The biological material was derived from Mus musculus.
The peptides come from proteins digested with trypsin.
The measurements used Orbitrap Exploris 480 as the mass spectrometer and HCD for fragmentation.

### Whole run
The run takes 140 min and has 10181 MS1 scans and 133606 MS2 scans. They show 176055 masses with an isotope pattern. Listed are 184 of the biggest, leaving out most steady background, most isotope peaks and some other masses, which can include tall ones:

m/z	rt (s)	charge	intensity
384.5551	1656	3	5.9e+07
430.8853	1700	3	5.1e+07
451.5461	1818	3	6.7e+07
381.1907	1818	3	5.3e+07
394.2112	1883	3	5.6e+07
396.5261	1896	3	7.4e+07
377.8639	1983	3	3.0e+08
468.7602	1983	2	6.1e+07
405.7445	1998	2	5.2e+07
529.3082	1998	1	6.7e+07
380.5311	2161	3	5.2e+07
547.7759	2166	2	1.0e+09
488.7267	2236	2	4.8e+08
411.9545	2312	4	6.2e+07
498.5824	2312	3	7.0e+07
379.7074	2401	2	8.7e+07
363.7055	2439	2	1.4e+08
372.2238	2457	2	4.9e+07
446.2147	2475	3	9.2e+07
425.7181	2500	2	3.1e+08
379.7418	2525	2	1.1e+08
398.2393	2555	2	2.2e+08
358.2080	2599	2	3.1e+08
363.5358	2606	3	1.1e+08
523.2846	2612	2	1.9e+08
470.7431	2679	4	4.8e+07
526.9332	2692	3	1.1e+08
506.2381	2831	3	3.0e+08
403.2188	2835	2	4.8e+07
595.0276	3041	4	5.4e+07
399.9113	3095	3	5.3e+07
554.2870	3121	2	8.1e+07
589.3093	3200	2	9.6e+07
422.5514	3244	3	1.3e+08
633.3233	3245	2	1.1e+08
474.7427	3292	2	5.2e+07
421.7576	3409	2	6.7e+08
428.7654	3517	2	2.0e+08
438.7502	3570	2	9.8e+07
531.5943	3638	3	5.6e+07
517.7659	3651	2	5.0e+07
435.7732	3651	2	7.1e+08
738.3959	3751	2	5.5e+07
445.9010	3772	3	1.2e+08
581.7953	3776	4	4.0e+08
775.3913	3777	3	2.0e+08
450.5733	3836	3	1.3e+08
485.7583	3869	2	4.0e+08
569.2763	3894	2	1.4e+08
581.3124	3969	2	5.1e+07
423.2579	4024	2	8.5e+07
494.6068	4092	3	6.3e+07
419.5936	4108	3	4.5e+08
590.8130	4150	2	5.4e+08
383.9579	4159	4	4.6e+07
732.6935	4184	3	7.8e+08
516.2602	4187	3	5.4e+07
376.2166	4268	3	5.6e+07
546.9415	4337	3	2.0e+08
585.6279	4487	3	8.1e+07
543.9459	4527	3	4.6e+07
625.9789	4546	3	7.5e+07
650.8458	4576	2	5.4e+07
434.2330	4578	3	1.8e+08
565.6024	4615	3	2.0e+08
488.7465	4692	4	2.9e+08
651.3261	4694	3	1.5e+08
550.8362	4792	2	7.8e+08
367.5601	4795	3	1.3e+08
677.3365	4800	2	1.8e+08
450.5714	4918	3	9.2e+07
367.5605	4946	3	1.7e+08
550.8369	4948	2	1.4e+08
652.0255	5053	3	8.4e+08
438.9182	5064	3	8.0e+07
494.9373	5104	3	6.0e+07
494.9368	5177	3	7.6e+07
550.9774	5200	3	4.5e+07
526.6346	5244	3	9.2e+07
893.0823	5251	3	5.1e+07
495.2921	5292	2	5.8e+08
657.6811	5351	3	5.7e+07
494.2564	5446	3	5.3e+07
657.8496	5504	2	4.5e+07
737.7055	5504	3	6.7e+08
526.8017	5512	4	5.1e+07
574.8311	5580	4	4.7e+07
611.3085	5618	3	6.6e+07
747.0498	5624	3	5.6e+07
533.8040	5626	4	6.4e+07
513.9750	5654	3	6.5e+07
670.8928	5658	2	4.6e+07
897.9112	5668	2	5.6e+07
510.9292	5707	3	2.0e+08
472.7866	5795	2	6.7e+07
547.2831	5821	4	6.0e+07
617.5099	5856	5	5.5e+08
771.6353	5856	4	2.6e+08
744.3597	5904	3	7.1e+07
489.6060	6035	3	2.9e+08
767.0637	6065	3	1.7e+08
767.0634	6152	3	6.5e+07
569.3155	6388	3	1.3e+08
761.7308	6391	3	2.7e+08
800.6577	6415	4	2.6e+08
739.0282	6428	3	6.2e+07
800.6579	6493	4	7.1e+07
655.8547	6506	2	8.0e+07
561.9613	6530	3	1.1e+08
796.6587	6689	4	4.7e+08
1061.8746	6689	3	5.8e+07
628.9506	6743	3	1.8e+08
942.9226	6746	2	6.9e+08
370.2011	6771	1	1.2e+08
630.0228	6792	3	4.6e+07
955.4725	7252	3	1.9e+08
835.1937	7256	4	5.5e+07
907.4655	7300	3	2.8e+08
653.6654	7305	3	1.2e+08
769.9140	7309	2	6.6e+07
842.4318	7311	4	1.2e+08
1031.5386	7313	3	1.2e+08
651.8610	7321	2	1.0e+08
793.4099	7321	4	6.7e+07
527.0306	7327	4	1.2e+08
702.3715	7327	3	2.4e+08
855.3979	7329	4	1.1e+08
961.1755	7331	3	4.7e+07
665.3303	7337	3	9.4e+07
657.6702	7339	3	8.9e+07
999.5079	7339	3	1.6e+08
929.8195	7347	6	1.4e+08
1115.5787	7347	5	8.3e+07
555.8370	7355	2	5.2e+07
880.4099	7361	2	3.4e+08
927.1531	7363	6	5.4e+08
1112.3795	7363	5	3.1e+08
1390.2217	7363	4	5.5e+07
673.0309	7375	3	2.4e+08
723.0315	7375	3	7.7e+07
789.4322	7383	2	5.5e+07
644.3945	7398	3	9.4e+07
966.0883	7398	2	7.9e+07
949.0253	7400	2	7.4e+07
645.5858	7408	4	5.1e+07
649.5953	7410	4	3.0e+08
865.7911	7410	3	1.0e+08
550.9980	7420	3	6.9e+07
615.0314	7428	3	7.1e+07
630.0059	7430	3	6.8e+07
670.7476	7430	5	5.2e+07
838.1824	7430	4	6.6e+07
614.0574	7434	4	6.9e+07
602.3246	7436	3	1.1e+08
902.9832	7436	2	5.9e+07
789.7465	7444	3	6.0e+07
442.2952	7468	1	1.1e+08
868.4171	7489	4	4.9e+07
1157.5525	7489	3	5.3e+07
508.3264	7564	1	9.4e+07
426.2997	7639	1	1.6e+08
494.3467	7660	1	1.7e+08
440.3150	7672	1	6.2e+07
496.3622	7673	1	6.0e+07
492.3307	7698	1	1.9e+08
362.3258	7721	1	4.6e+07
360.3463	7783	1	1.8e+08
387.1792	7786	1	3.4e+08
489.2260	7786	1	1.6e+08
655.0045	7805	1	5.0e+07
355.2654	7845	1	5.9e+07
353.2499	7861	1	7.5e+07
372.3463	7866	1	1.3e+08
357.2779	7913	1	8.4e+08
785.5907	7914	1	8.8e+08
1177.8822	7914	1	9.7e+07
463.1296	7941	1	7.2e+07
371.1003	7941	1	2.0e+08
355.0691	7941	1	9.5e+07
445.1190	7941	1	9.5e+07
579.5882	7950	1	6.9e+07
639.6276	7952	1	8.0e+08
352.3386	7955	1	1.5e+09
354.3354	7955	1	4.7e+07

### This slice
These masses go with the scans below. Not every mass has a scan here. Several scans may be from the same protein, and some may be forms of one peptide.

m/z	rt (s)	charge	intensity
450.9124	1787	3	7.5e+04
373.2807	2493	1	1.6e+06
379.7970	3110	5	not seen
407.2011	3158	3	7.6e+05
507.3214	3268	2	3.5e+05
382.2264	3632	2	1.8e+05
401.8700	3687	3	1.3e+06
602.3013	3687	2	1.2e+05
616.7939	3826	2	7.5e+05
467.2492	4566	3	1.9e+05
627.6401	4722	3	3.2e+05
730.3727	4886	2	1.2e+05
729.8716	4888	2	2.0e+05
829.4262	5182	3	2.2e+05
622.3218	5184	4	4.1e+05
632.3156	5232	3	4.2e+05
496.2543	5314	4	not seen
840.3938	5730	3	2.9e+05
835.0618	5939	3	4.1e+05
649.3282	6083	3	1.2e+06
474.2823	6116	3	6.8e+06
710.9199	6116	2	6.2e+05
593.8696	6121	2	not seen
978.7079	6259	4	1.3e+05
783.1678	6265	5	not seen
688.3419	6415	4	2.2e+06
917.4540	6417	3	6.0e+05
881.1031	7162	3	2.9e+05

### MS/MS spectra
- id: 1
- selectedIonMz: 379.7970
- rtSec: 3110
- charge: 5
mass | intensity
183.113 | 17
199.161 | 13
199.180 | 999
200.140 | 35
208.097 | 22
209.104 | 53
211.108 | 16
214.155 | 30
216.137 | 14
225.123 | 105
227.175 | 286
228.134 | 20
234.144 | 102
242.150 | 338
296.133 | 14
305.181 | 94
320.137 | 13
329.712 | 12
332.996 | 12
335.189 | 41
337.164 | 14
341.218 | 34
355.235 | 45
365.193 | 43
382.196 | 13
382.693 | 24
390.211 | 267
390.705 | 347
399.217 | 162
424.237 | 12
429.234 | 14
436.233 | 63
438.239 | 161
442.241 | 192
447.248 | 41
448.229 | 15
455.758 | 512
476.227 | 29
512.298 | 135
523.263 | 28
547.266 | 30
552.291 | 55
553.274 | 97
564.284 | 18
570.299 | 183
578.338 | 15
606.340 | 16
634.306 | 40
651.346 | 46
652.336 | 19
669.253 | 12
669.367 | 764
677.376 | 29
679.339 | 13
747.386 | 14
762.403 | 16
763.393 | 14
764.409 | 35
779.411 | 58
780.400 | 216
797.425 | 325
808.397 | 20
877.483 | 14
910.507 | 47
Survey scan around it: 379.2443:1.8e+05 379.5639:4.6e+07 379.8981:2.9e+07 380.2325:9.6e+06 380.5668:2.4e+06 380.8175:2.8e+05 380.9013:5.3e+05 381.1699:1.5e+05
Proposed sequence: unassigned

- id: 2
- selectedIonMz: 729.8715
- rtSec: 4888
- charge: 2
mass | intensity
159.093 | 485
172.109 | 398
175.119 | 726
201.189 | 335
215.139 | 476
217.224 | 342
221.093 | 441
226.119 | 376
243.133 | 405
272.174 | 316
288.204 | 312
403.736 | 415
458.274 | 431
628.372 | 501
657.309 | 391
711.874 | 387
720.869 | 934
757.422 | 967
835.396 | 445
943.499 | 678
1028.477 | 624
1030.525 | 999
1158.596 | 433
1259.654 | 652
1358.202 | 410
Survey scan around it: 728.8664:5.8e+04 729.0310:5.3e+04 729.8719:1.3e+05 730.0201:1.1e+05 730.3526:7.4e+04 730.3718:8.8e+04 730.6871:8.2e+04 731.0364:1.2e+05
Proposed sequence: QATGASWEGLSPVR [99%]
Fragment ions:
175.12: y1
458.27: y4
628.37: y6
757.42: y7
943.50: y8
1030.53: y9
1158.60: y11
1259.65: y12
172.11: a2
720.87: prec-H2O++
159.09: immonium W

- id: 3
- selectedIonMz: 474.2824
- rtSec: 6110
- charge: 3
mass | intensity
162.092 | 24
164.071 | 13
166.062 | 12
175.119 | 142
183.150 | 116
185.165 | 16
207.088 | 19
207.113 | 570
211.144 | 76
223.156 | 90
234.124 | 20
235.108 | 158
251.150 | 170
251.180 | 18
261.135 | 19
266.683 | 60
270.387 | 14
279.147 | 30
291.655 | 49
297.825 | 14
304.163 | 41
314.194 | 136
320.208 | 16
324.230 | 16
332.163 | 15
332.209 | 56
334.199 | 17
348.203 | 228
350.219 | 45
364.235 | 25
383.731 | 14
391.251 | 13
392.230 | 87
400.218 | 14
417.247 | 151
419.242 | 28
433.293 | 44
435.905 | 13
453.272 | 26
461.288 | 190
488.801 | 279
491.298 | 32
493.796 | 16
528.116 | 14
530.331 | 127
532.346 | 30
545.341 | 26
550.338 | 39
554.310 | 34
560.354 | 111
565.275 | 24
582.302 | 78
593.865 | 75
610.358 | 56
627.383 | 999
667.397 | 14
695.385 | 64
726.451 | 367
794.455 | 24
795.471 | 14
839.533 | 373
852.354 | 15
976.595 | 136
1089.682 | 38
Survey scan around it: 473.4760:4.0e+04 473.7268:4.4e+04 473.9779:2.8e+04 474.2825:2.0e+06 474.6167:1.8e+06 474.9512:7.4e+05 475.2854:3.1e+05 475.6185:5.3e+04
Proposed sequence: YAPLHLVPLIER [99%]
Fragment ions:
175.12: y1
304.16: y2
417.25: y3
530.33: y4
627.38: y5
314.19: y5++
726.45: y6
839.53: y7
976.60: y8
488.80: y8++
1089.68: y9
545.34: y9++
593.87: y10++
235.11: b2
332.16: b3
582.30: b5
291.66: b5++
695.39: b6
348.20: b6++
794.46: b7
400.22: y3-NH3
610.36: y5-NH3
493.80: b9-H2O++
550.34: b10-H2O++
207.11: a2
554.31: a5
667.40: a6
183.15: int. PL-CO
211.14: int. PL
223.16: int. LH-CO
251.15: int. LH
324.23: int. PLI
350.22: int. HLV
364.24: int. LHL
419.24: int. APLH
453.27: int. PLIE
461.29: int. PLHL
560.35: int. PLHLV

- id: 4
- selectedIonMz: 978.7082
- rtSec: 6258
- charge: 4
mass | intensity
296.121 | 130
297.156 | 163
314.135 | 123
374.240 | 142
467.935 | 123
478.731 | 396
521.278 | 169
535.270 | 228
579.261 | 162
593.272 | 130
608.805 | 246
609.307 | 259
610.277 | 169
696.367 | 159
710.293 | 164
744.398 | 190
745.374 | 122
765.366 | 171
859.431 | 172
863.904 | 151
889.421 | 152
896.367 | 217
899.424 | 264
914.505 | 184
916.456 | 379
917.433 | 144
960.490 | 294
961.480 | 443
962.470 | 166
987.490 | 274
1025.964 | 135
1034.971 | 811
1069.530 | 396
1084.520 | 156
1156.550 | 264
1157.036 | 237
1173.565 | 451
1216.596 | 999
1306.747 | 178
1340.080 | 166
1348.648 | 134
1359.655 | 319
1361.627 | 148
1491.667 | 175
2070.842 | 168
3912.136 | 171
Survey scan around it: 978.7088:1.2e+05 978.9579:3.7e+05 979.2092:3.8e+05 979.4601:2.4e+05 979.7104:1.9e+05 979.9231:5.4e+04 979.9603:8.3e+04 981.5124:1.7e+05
Proposed sequence: KAVEFHEDLFPDTAGSVPASDAHMWWAGDNQQVQK [90%]
Fragment ions:
374.24: y3
744.40: y6
859.43: y7
916.46: y8
987.49: y9
1173.57: y10
1359.66: y11
1034.97: y18++
1084.52: y19++
1156.55: y21++
899.42: y25+++
478.73: b8++
1069.53: b9
535.27: b9++
1216.60: b10
608.81: b10++
765.37: b13++
1025.96: y18-H2O++
1340.08: y25-NH3++
863.90: b16-H2O++
962.47: b18-NH3++
1361.63: b25-NH3++
314.14: int. PDT
609.31: b10++ isotope

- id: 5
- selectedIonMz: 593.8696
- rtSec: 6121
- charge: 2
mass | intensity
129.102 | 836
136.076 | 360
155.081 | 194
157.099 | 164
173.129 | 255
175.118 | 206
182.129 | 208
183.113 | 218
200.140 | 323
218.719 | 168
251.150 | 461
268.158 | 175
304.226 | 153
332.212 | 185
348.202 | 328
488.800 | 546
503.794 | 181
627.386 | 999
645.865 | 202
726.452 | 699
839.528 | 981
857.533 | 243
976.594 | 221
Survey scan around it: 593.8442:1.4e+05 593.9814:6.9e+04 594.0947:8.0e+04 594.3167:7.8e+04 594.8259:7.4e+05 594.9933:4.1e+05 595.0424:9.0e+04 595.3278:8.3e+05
Against scan 3, the neutral mass is about 234.10 Da lighter. Recurring here: that scan's y1, y5, y6, y7, y8 and y8++. Shifted by that mass: scan 3's b5 to 348.20 (b3 here).
Proposed sequence: PLHLVPLIER [99%]
Fragment ions:
175.12: y1
627.39: y5
726.45: y6
839.53: y7
976.59: y8
488.80: y8++
348.20: b3
251.15: int. LH

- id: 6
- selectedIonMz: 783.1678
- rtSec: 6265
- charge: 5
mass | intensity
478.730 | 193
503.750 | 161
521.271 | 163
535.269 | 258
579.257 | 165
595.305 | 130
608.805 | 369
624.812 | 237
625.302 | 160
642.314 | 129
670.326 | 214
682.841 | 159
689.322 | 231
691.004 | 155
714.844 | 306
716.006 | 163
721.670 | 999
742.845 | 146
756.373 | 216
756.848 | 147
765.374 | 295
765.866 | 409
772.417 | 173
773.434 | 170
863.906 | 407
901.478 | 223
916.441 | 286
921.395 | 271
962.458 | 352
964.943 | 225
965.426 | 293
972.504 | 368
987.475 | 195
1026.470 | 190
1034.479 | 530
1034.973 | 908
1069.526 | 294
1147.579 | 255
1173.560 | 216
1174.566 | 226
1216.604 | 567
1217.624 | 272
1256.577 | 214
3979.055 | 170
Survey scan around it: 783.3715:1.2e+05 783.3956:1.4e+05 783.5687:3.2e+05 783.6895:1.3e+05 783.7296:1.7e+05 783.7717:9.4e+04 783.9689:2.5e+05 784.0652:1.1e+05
The same neutral mass as scan 4, at another charge and at about the same time. Recurring here: that scan's b9++, b10, b10++, b13++, y8, y9, y10 and y18++.
Proposed sequence: KAVEFHEDLFPDTAGSVPASDAHMWWAGDNQQVQK [90%]
Fragment ions:
916.44: y8
987.48: y9
1173.56: y10
1034.97: y18++
478.73: b8++
1069.53: b9
535.27: b9++
1216.60: b10
608.81: b10++
714.84: b12++
765.37: b13++
1026.47: y18-NH3++
756.37: b13-H2O++
756.85: b13-NH3++
863.91: b16-H2O++
962.46: b18-NH3++
579.26: int. PASDAH
1174.57: y10 isotope

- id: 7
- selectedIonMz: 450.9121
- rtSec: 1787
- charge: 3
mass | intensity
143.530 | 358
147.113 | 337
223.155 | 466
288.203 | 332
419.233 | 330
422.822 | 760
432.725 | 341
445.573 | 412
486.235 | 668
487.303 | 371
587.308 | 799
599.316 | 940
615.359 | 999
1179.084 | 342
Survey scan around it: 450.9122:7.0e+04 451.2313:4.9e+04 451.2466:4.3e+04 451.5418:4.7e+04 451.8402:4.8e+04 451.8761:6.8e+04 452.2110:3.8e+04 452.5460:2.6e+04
Proposed sequence: REEAIHQAQLR [99%]
Fragment ions:
288.20: y2
487.30: y4
615.36: y5
486.24: b4
599.32: b5
432.73: b7++

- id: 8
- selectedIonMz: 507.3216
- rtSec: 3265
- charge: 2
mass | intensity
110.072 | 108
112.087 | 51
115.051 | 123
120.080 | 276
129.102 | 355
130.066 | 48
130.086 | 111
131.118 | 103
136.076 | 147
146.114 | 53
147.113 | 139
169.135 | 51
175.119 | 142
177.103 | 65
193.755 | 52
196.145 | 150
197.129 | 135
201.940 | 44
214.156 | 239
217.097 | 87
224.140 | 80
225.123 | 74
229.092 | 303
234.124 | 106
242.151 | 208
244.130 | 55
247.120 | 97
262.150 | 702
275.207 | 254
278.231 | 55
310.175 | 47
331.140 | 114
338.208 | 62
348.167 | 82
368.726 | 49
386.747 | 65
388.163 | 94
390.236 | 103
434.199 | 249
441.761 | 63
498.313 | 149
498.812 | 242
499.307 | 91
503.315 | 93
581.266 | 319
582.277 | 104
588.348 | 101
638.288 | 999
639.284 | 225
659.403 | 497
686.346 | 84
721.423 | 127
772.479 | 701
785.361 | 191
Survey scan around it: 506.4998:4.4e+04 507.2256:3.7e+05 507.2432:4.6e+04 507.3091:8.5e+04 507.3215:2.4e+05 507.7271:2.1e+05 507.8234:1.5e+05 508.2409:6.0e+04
Proposed sequence: QILGVIDKK [99%]
Fragment ions:
147.11: y1
275.21: y2
390.24: y3
503.32: y4
659.40: y6
772.48: y7
386.75: y7++
242.15: b2
129.10: y1-H2O
130.09: y1-NH3
224.14: b2-H2O
225.12: b2-NH3
338.21: b3-NH3
721.42: b7-H2O
214.16: a2
498.31: prec-H2O++
498.81: prec-NH3++
Probable second peptide in the scan: GGNFGFGDSR, charge 2, m/z 507.23; its peaks: b2 115.05, y1 175.12, b3 229.09, y2 262.15, y4 434.20, y5 581.27, y6 638.29

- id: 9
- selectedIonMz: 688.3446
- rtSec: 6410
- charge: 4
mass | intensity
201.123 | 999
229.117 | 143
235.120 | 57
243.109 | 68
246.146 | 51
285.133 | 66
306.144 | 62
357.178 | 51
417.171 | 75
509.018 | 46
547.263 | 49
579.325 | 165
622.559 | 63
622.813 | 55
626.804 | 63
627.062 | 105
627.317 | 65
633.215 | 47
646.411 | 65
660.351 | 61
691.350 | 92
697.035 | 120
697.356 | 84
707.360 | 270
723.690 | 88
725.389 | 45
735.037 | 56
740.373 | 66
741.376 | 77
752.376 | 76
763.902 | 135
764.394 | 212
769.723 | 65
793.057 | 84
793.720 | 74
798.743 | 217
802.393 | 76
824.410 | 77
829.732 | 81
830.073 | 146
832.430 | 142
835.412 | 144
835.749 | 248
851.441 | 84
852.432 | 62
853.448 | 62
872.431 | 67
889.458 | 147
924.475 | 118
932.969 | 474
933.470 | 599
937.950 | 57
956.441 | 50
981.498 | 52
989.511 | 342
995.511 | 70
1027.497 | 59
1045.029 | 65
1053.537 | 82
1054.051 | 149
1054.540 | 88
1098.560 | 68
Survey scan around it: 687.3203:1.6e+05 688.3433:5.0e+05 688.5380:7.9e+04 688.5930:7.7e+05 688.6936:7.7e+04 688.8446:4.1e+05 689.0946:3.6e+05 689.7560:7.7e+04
Proposed sequence: DLQSSNQLSNHISSLFREDQIYR [99%]
Fragment ions:
579.33: y4
707.36: y11++
763.90: y12++
832.43: y13++
889.46: y14++
932.97: y15++
989.51: y16++
1053.54: y17++
769.72: y19+++
798.74: y20+++
229.12: b2
357.18: b3
1045.03: y17-NH3++
956.44: b9-NH3
201.12: a2
243.11: int. NQ
417.17: int. QSSN
933.47: y15++ isotope

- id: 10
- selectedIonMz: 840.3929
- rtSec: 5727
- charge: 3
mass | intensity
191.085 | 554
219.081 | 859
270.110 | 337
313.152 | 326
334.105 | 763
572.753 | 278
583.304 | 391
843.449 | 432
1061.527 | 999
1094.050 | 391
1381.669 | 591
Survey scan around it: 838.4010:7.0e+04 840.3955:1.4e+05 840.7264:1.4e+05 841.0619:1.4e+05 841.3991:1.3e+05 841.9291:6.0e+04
Proposed sequence: M(ox)ADPQSIQESQNLSMFLANHNK [60%]
Fragment ions:
583.30: y5
843.45: y7
1061.53: y9
219.08: b2
334.11: b3
270.11: b3-CH4SO
191.09: a2
313.15: int. PQS

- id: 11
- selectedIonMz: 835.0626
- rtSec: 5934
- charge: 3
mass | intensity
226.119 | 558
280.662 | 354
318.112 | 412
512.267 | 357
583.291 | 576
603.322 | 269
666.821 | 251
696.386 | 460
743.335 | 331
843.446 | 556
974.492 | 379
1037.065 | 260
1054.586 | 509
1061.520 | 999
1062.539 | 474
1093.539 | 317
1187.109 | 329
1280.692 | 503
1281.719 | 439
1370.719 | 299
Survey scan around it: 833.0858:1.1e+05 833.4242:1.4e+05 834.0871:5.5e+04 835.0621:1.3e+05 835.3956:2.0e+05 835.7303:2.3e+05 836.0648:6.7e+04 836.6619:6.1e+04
Proposed sequence: MADPQSIQESQNLSMFLANHNK [90%]
Fragment ions:
512.27: y4
583.29: y5
696.39: y6
843.45: y7
974.49: y8
1061.52: y9
1093.54: y19++
318.11: b3
743.34: b7
226.12: int. PQ

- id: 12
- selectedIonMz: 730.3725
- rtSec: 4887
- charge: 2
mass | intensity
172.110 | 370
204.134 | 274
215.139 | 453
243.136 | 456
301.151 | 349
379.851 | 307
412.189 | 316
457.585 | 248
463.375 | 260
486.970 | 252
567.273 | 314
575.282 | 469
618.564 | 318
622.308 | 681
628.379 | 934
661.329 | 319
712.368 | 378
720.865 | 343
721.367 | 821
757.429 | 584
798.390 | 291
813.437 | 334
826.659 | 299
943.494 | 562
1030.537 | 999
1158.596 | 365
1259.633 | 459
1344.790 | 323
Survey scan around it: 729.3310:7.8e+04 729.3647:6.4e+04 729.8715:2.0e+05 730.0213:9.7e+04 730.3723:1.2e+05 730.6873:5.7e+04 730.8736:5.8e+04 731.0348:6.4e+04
Proposed sequence: QATGASWEGLSPVR picked at isotope +1 [90%]
Fragment ions:
628.38: y6
757.43: y7
943.49: y8
1030.54: y9
1158.60: y11
1259.63: y12
301.15: b3
412.19: b5-NH3
172.11: a2
720.87: prec-H2O++
721.37: prec-NH3++

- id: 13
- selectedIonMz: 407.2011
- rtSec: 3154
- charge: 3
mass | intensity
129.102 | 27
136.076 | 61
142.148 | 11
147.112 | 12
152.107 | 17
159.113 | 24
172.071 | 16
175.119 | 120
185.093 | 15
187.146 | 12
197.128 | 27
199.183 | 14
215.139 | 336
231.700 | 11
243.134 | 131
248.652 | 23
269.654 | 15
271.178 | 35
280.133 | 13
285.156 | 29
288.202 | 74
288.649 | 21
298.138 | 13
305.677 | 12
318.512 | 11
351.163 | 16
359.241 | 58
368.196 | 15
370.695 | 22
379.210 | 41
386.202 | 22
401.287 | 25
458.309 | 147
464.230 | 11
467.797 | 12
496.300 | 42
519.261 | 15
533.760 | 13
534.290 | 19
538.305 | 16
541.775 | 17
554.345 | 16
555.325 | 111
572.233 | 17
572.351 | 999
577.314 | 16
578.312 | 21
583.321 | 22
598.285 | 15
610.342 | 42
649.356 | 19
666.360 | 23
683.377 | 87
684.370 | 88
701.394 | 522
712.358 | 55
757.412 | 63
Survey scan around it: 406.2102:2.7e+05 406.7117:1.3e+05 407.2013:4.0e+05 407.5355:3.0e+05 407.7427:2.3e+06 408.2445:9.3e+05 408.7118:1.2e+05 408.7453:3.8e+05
Proposed sequence: M(ox)ESVFNHAIR [90%]
Fragment ions:
175.12: y1
288.20: y2
359.24: y3
496.30: y4
248.65: y4++
610.34: y5
305.68: y5++
757.41: y6
379.21: y6++
271.18: y2-NH3
370.70: y6-NH3++

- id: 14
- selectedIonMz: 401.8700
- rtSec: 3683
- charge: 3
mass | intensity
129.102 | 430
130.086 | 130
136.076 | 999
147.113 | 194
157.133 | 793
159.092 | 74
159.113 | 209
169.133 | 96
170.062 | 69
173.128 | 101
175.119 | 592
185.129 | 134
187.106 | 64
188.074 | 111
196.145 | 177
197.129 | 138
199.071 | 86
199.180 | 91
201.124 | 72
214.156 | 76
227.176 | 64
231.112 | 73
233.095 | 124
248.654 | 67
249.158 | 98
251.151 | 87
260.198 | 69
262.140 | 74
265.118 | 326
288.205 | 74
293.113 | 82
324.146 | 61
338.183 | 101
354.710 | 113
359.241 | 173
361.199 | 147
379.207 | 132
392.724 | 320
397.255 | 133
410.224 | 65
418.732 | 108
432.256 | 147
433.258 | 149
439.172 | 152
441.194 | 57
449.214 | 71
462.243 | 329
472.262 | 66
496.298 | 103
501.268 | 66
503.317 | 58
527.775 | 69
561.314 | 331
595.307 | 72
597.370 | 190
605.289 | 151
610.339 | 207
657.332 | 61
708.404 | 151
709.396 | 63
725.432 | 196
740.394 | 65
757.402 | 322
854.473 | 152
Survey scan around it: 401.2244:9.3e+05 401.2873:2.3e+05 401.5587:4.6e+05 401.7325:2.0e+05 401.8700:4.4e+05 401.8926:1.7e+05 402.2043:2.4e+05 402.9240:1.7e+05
Against scan 13, the neutral mass is about 15.99 Da lighter. Shared peaks include scan 13's y1, y2, y3, y4, y4++, y5, y6 and y6++.
Proposed sequence: MESVFNHAIR [99%]
Fragment ions:
175.12: y1
288.21: y2
359.24: y3
496.30: y4
248.65: y4++
610.34: y5
757.40: y6
379.21: y6++
472.26: y8++
740.39: y6-NH3
527.78: y9-H2O++
233.10: a2

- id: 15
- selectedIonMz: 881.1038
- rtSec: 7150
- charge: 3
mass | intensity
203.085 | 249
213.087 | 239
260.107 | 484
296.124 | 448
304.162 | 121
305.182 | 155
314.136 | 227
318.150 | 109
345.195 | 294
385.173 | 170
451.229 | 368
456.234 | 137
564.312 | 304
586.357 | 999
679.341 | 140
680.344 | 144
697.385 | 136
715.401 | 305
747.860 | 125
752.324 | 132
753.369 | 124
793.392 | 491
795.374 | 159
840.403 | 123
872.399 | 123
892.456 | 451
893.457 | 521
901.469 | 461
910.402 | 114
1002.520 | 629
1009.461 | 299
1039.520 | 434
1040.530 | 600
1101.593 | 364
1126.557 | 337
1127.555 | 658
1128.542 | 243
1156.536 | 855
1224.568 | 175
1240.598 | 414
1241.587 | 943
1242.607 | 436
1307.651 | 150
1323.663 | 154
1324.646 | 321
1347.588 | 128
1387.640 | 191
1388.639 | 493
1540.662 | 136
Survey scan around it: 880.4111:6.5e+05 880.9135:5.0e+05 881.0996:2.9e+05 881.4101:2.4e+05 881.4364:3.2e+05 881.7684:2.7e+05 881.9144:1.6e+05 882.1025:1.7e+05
Proposed sequence: KEFFQDDVFPDTAVTWEPALSAK [90%]
Fragment ions:
305.18: y3
586.36: y6
715.40: y7
901.47: y8
1002.52: y9
1101.59: y10
680.34: b5
795.37: b6
910.40: b7
1009.46: b8
1156.54: b9
697.39: y7-H2O
1128.54: a9
296.12: int. PDT-H2O
314.14: int. PDT
385.17: int. PDTA

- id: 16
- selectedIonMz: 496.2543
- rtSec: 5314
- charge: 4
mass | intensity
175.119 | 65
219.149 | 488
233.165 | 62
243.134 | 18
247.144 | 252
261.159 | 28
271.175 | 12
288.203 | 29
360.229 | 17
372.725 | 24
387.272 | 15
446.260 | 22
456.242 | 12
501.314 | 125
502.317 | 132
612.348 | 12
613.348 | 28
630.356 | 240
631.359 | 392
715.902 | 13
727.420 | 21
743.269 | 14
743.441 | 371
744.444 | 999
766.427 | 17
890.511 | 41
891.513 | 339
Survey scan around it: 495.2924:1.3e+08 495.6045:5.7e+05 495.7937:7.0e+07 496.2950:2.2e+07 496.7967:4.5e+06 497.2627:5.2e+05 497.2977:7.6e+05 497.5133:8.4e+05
Proposed sequence: YQEVTNNLEFAKELQR [60%]
Fragment ions:
175.12: y1
744.44: y6
372.73: y6++
891.51: y7
446.26: y7++
727.42: y6-NH3

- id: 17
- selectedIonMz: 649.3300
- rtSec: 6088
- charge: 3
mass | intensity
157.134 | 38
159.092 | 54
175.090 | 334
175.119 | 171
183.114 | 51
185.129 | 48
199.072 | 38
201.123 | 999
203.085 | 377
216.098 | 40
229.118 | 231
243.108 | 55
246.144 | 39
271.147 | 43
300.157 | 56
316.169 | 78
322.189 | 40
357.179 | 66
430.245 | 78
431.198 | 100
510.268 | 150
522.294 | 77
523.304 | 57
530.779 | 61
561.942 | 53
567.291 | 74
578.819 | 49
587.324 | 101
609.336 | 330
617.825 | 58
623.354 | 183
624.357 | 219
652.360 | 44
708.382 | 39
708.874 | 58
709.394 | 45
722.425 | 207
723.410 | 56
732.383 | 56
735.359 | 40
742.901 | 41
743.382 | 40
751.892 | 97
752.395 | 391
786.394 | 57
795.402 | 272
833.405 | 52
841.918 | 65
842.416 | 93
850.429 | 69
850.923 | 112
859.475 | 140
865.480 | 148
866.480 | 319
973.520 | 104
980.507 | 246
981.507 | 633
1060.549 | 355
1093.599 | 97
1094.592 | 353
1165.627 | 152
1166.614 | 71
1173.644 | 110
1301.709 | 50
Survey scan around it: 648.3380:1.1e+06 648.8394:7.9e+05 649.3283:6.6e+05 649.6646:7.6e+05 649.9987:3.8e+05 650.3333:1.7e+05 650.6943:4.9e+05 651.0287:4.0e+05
Compared with scan 9, the neutral mass is about 804.38 Da lighter. The peaks in common include scan 9's b2 and b3. Moved by the same mass, divided by the ion's charge: that scan's y13++ to 430.25 (y7++ here), y15++ to 530.78 (y9++ here), y16++ to 587.32 (y10++ here).
Proposed sequence: DLQSSNQLSNHISSLFR [99%]
Fragment ions:
175.12: y1
322.19: y2
522.29: y4
609.34: y5
722.43: y6
859.48: y7
430.25: y7++
973.52: y8
1060.55: y9
530.78: y9++
1173.64: y10
587.32: y10++
1301.71: y11
708.38: y12++
751.89: y13++
795.40: y14++
229.12: b2
357.18: b3
578.82: y10-NH3++
743.38: y13-NH3++
786.39: y14-H2O++
850.43: y15-H2O++
850.92: y15-NH3++
201.12: a2
216.10: int. QS
243.11: int. NQ
Probable second peptide in the scan: MALDIEIATYR, charge 2, m/z 648.34; its peaks: b2 203.09, b3 316.17, b4 431.20, y4 510.27, y5 623.35, y6 752.40, y7 865.48, y8 980.51

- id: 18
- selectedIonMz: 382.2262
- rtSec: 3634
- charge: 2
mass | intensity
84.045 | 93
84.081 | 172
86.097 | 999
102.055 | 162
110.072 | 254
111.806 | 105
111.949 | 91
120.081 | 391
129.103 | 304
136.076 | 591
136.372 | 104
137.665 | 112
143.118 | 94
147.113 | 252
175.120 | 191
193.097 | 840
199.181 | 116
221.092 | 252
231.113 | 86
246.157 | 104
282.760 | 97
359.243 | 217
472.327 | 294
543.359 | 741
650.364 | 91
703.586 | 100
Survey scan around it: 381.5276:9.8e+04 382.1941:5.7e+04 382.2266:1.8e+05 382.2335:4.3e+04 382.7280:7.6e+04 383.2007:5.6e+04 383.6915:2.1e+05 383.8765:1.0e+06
Proposed sequence: GYALLAR [98%]
Fragment ions:
175.12: y1
246.16: y2
359.24: y3
472.33: y4
543.36: y5
221.09: b2
193.10: a2
86.10: immonium L/I
136.08: immonium Y

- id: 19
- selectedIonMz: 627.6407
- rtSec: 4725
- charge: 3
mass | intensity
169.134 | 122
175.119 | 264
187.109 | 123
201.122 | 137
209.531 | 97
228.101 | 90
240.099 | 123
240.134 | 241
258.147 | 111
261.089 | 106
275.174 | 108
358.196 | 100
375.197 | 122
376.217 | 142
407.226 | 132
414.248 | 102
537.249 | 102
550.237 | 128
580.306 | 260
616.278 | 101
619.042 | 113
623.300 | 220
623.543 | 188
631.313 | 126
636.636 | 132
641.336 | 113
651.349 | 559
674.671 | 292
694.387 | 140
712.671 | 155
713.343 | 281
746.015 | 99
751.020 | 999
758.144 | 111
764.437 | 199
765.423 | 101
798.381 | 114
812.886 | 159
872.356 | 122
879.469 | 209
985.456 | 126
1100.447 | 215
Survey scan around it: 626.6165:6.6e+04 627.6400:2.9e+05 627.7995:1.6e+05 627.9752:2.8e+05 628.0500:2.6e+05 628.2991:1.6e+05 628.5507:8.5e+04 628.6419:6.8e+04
Proposed sequence: QQMEEKDLDIAGFTQK [90%]
Fragment ions:
275.17: y2
376.22: y3
580.31: y5
651.35: y6
764.44: y7
879.47: y8
812.89: y14++
258.15: y2-NH3
240.10: b2-NH3
872.36: b7-NH3
1100.45: b9-NH3
550.24: b9-H2O++

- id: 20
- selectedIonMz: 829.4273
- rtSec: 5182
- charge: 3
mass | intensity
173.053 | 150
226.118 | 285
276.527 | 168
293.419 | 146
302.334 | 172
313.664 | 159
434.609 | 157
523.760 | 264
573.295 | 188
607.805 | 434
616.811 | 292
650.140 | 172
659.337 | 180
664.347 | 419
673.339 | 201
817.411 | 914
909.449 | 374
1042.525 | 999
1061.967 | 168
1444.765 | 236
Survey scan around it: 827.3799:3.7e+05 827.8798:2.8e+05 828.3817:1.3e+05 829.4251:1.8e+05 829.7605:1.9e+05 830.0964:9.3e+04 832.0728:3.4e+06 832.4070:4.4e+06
Proposed sequence: KENFYNIHVSLVPQPSATGEQK [90%]
Fragment ions:
817.41: y8
1042.53: y10
909.45: b7
523.76: b8++
573.30: b9++
616.81: b10++
1444.77: b12
607.81: b10-H2O++
664.35: b11-H2O++
226.12: int. PQ

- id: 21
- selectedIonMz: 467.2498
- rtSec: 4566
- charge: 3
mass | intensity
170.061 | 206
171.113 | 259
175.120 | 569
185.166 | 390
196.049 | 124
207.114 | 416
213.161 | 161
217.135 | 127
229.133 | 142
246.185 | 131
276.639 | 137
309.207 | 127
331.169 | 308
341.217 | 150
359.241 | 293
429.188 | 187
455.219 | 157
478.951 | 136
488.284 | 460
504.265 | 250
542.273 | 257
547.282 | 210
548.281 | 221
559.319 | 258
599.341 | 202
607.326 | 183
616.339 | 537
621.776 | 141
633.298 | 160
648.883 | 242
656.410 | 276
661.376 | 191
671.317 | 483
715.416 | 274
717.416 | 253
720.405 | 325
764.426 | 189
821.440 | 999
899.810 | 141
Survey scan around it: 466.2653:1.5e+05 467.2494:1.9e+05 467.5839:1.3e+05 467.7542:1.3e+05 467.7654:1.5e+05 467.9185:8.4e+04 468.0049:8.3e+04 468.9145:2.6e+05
Proposed sequence: AGHYLELGAEIAR [99%]
Fragment ions:
175.12: y1
359.24: y3
488.28: y4
559.32: y5
616.34: y6
429.19: b4
542.27: b5
671.32: b6
229.13: y2-NH3

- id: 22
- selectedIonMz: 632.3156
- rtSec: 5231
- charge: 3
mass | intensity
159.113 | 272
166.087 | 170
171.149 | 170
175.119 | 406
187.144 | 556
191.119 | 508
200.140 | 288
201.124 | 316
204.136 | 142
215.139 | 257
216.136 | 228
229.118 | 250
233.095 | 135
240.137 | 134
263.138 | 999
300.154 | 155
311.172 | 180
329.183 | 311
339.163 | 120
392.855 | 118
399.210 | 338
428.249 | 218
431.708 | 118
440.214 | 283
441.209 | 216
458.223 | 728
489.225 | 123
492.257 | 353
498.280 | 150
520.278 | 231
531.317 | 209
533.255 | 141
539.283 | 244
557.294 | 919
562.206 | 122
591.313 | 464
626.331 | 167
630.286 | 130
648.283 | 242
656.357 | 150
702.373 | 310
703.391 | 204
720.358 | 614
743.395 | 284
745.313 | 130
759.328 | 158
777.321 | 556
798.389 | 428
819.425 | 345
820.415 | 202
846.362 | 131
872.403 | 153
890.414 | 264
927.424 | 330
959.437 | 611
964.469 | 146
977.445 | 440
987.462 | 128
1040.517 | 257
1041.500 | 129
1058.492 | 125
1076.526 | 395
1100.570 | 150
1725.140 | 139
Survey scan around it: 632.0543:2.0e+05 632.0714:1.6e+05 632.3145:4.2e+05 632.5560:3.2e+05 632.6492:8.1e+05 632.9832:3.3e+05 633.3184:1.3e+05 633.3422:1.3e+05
Proposed sequence: SKDTTDELSVVEAKEPF [99%]
Fragment ions:
166.09: y1
263.14: y2
520.28: y4
591.31: y5
720.36: y6
819.43: y7
216.14: b2
533.26: b5
648.28: b6
777.32: b7
890.41: b8
977.45: b9
489.23: b9++
1076.53: b10
872.40: b8-H2O
959.44: b9-H2O
1058.49: b10-H2O
300.15: int. VEA
311.17: int. EAK-H2O
329.18: int. EAK
428.25: int. VEAK
458.22: int. EAKE

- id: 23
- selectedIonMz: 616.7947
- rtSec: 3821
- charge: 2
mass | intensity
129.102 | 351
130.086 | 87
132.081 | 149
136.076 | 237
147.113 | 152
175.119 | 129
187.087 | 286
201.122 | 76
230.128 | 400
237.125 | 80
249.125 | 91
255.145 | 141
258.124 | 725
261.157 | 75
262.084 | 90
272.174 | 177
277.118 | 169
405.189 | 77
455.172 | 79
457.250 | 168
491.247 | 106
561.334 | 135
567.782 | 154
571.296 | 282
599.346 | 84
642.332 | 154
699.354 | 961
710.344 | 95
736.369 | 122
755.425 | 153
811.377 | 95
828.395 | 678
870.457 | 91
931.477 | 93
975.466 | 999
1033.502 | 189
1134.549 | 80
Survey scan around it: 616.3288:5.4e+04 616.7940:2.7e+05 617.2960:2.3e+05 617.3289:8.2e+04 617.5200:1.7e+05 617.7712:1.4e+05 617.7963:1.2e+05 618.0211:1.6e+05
Proposed sequence: AWFEGANGQPR [99%]
Fragment ions:
175.12: y1
272.17: y2
457.25: y4
571.30: y5
642.33: y6
699.35: y7
828.40: y8
975.47: y9
258.12: b2
405.19: b3
255.15: y2-NH3
811.38: y8-NH3
230.13: a2
249.13: int. FE-CO
277.12: int. FE

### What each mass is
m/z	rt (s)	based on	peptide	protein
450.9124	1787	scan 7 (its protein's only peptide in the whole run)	REEAIHQAQLR	Odf2 (rests on one peptide)
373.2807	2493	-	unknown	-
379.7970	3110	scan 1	unknown	-
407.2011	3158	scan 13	M(ox)ESVFNHAIR	Cyfip1
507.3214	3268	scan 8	QILGVIDKK	Caprin1
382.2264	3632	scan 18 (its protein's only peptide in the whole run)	GYALLAR	Ctsk (rests on one peptide)
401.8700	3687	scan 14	MESVFNHAIR	Cyfip1
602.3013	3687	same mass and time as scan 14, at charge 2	MESVFNHAIR	Cyfip1
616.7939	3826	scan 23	AWFEGANGQPR	Coro7
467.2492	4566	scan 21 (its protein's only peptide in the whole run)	AGHYLELGAEIAR	Man1a2 (rests on one peptide)
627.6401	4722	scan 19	QQMEEKDLDIAGFTQK	Myo18a
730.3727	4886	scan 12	QATGASWEGLSPVR picked at isotope +1	Rin3
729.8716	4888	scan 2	QATGASWEGLSPVR	Rin3
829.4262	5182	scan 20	KENFYNIHVSLVPQPSATGEQK	Ctps2
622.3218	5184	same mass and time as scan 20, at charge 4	KENFYNIHVSLVPQPSATGEQK	Ctps2
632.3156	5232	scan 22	SKDTTDELSVVEAKEPF	Gjc3
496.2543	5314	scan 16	YQEVTNNLEFAKELQR (uncertain)	Caprin1, if the peptide is right
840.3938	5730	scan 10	M(ox)ADPQSIQESQNLSMFLANHNK (uncertain)	Cyfip1, if the peptide is right
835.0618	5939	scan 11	MADPQSIQESQNLSMFLANHNK	Cyfip1
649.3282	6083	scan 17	DLQSSNQLSNHISSLFR	G6pdx (or a close relative)
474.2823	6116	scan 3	YAPLHLVPLIER	Cyfip1 (or a close relative)
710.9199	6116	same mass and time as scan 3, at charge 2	YAPLHLVPLIER	Cyfip1 (or a close relative)
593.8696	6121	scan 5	PLHLVPLIER	Cyfip1 (or a close relative)
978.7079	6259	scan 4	KAVEFHEDLFPDTAGSVPASDAHMWWAGDNQQVQK	Coro7
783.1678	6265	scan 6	KAVEFHEDLFPDTAGSVPASDAHMWWAGDNQQVQK	Coro7
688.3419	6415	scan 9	DLQSSNQLSNHISSLFREDQIYR	G6pdx (or a close relative)
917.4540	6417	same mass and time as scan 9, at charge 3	DLQSSNQLSNHISSLFREDQIYR	G6pdx (or a close relative)
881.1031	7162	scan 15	KEFFQDDVFPDTAVTWEPALSAK	Coro7

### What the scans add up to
- Scans 3, 5, 11, 13 and 14: 4 peptides of Cytoplasmic FMR1-interacting protein 1 (Cyfip1, Q7TMB8). These scans cover residues 198-219, 468-477 and 1054-1065 of its 1253 residues. 2 of the peptides could also come from a close relative. Scan 10 may belong here too.
- Scans 4, 6, 15 and 23: 3 peptides of Coronin-7 (Coro7, Q9D2V7). These scans cover residues 348-382 and 817-850 of its 922 residues.
- Scans 9 and 17: 2 peptides of Glucose-6-phosphate 1-dehydrogenase X (G6pdx, Q00612). These scans cover residues 176-198 of its 515 residues. Each could also come from a close relative.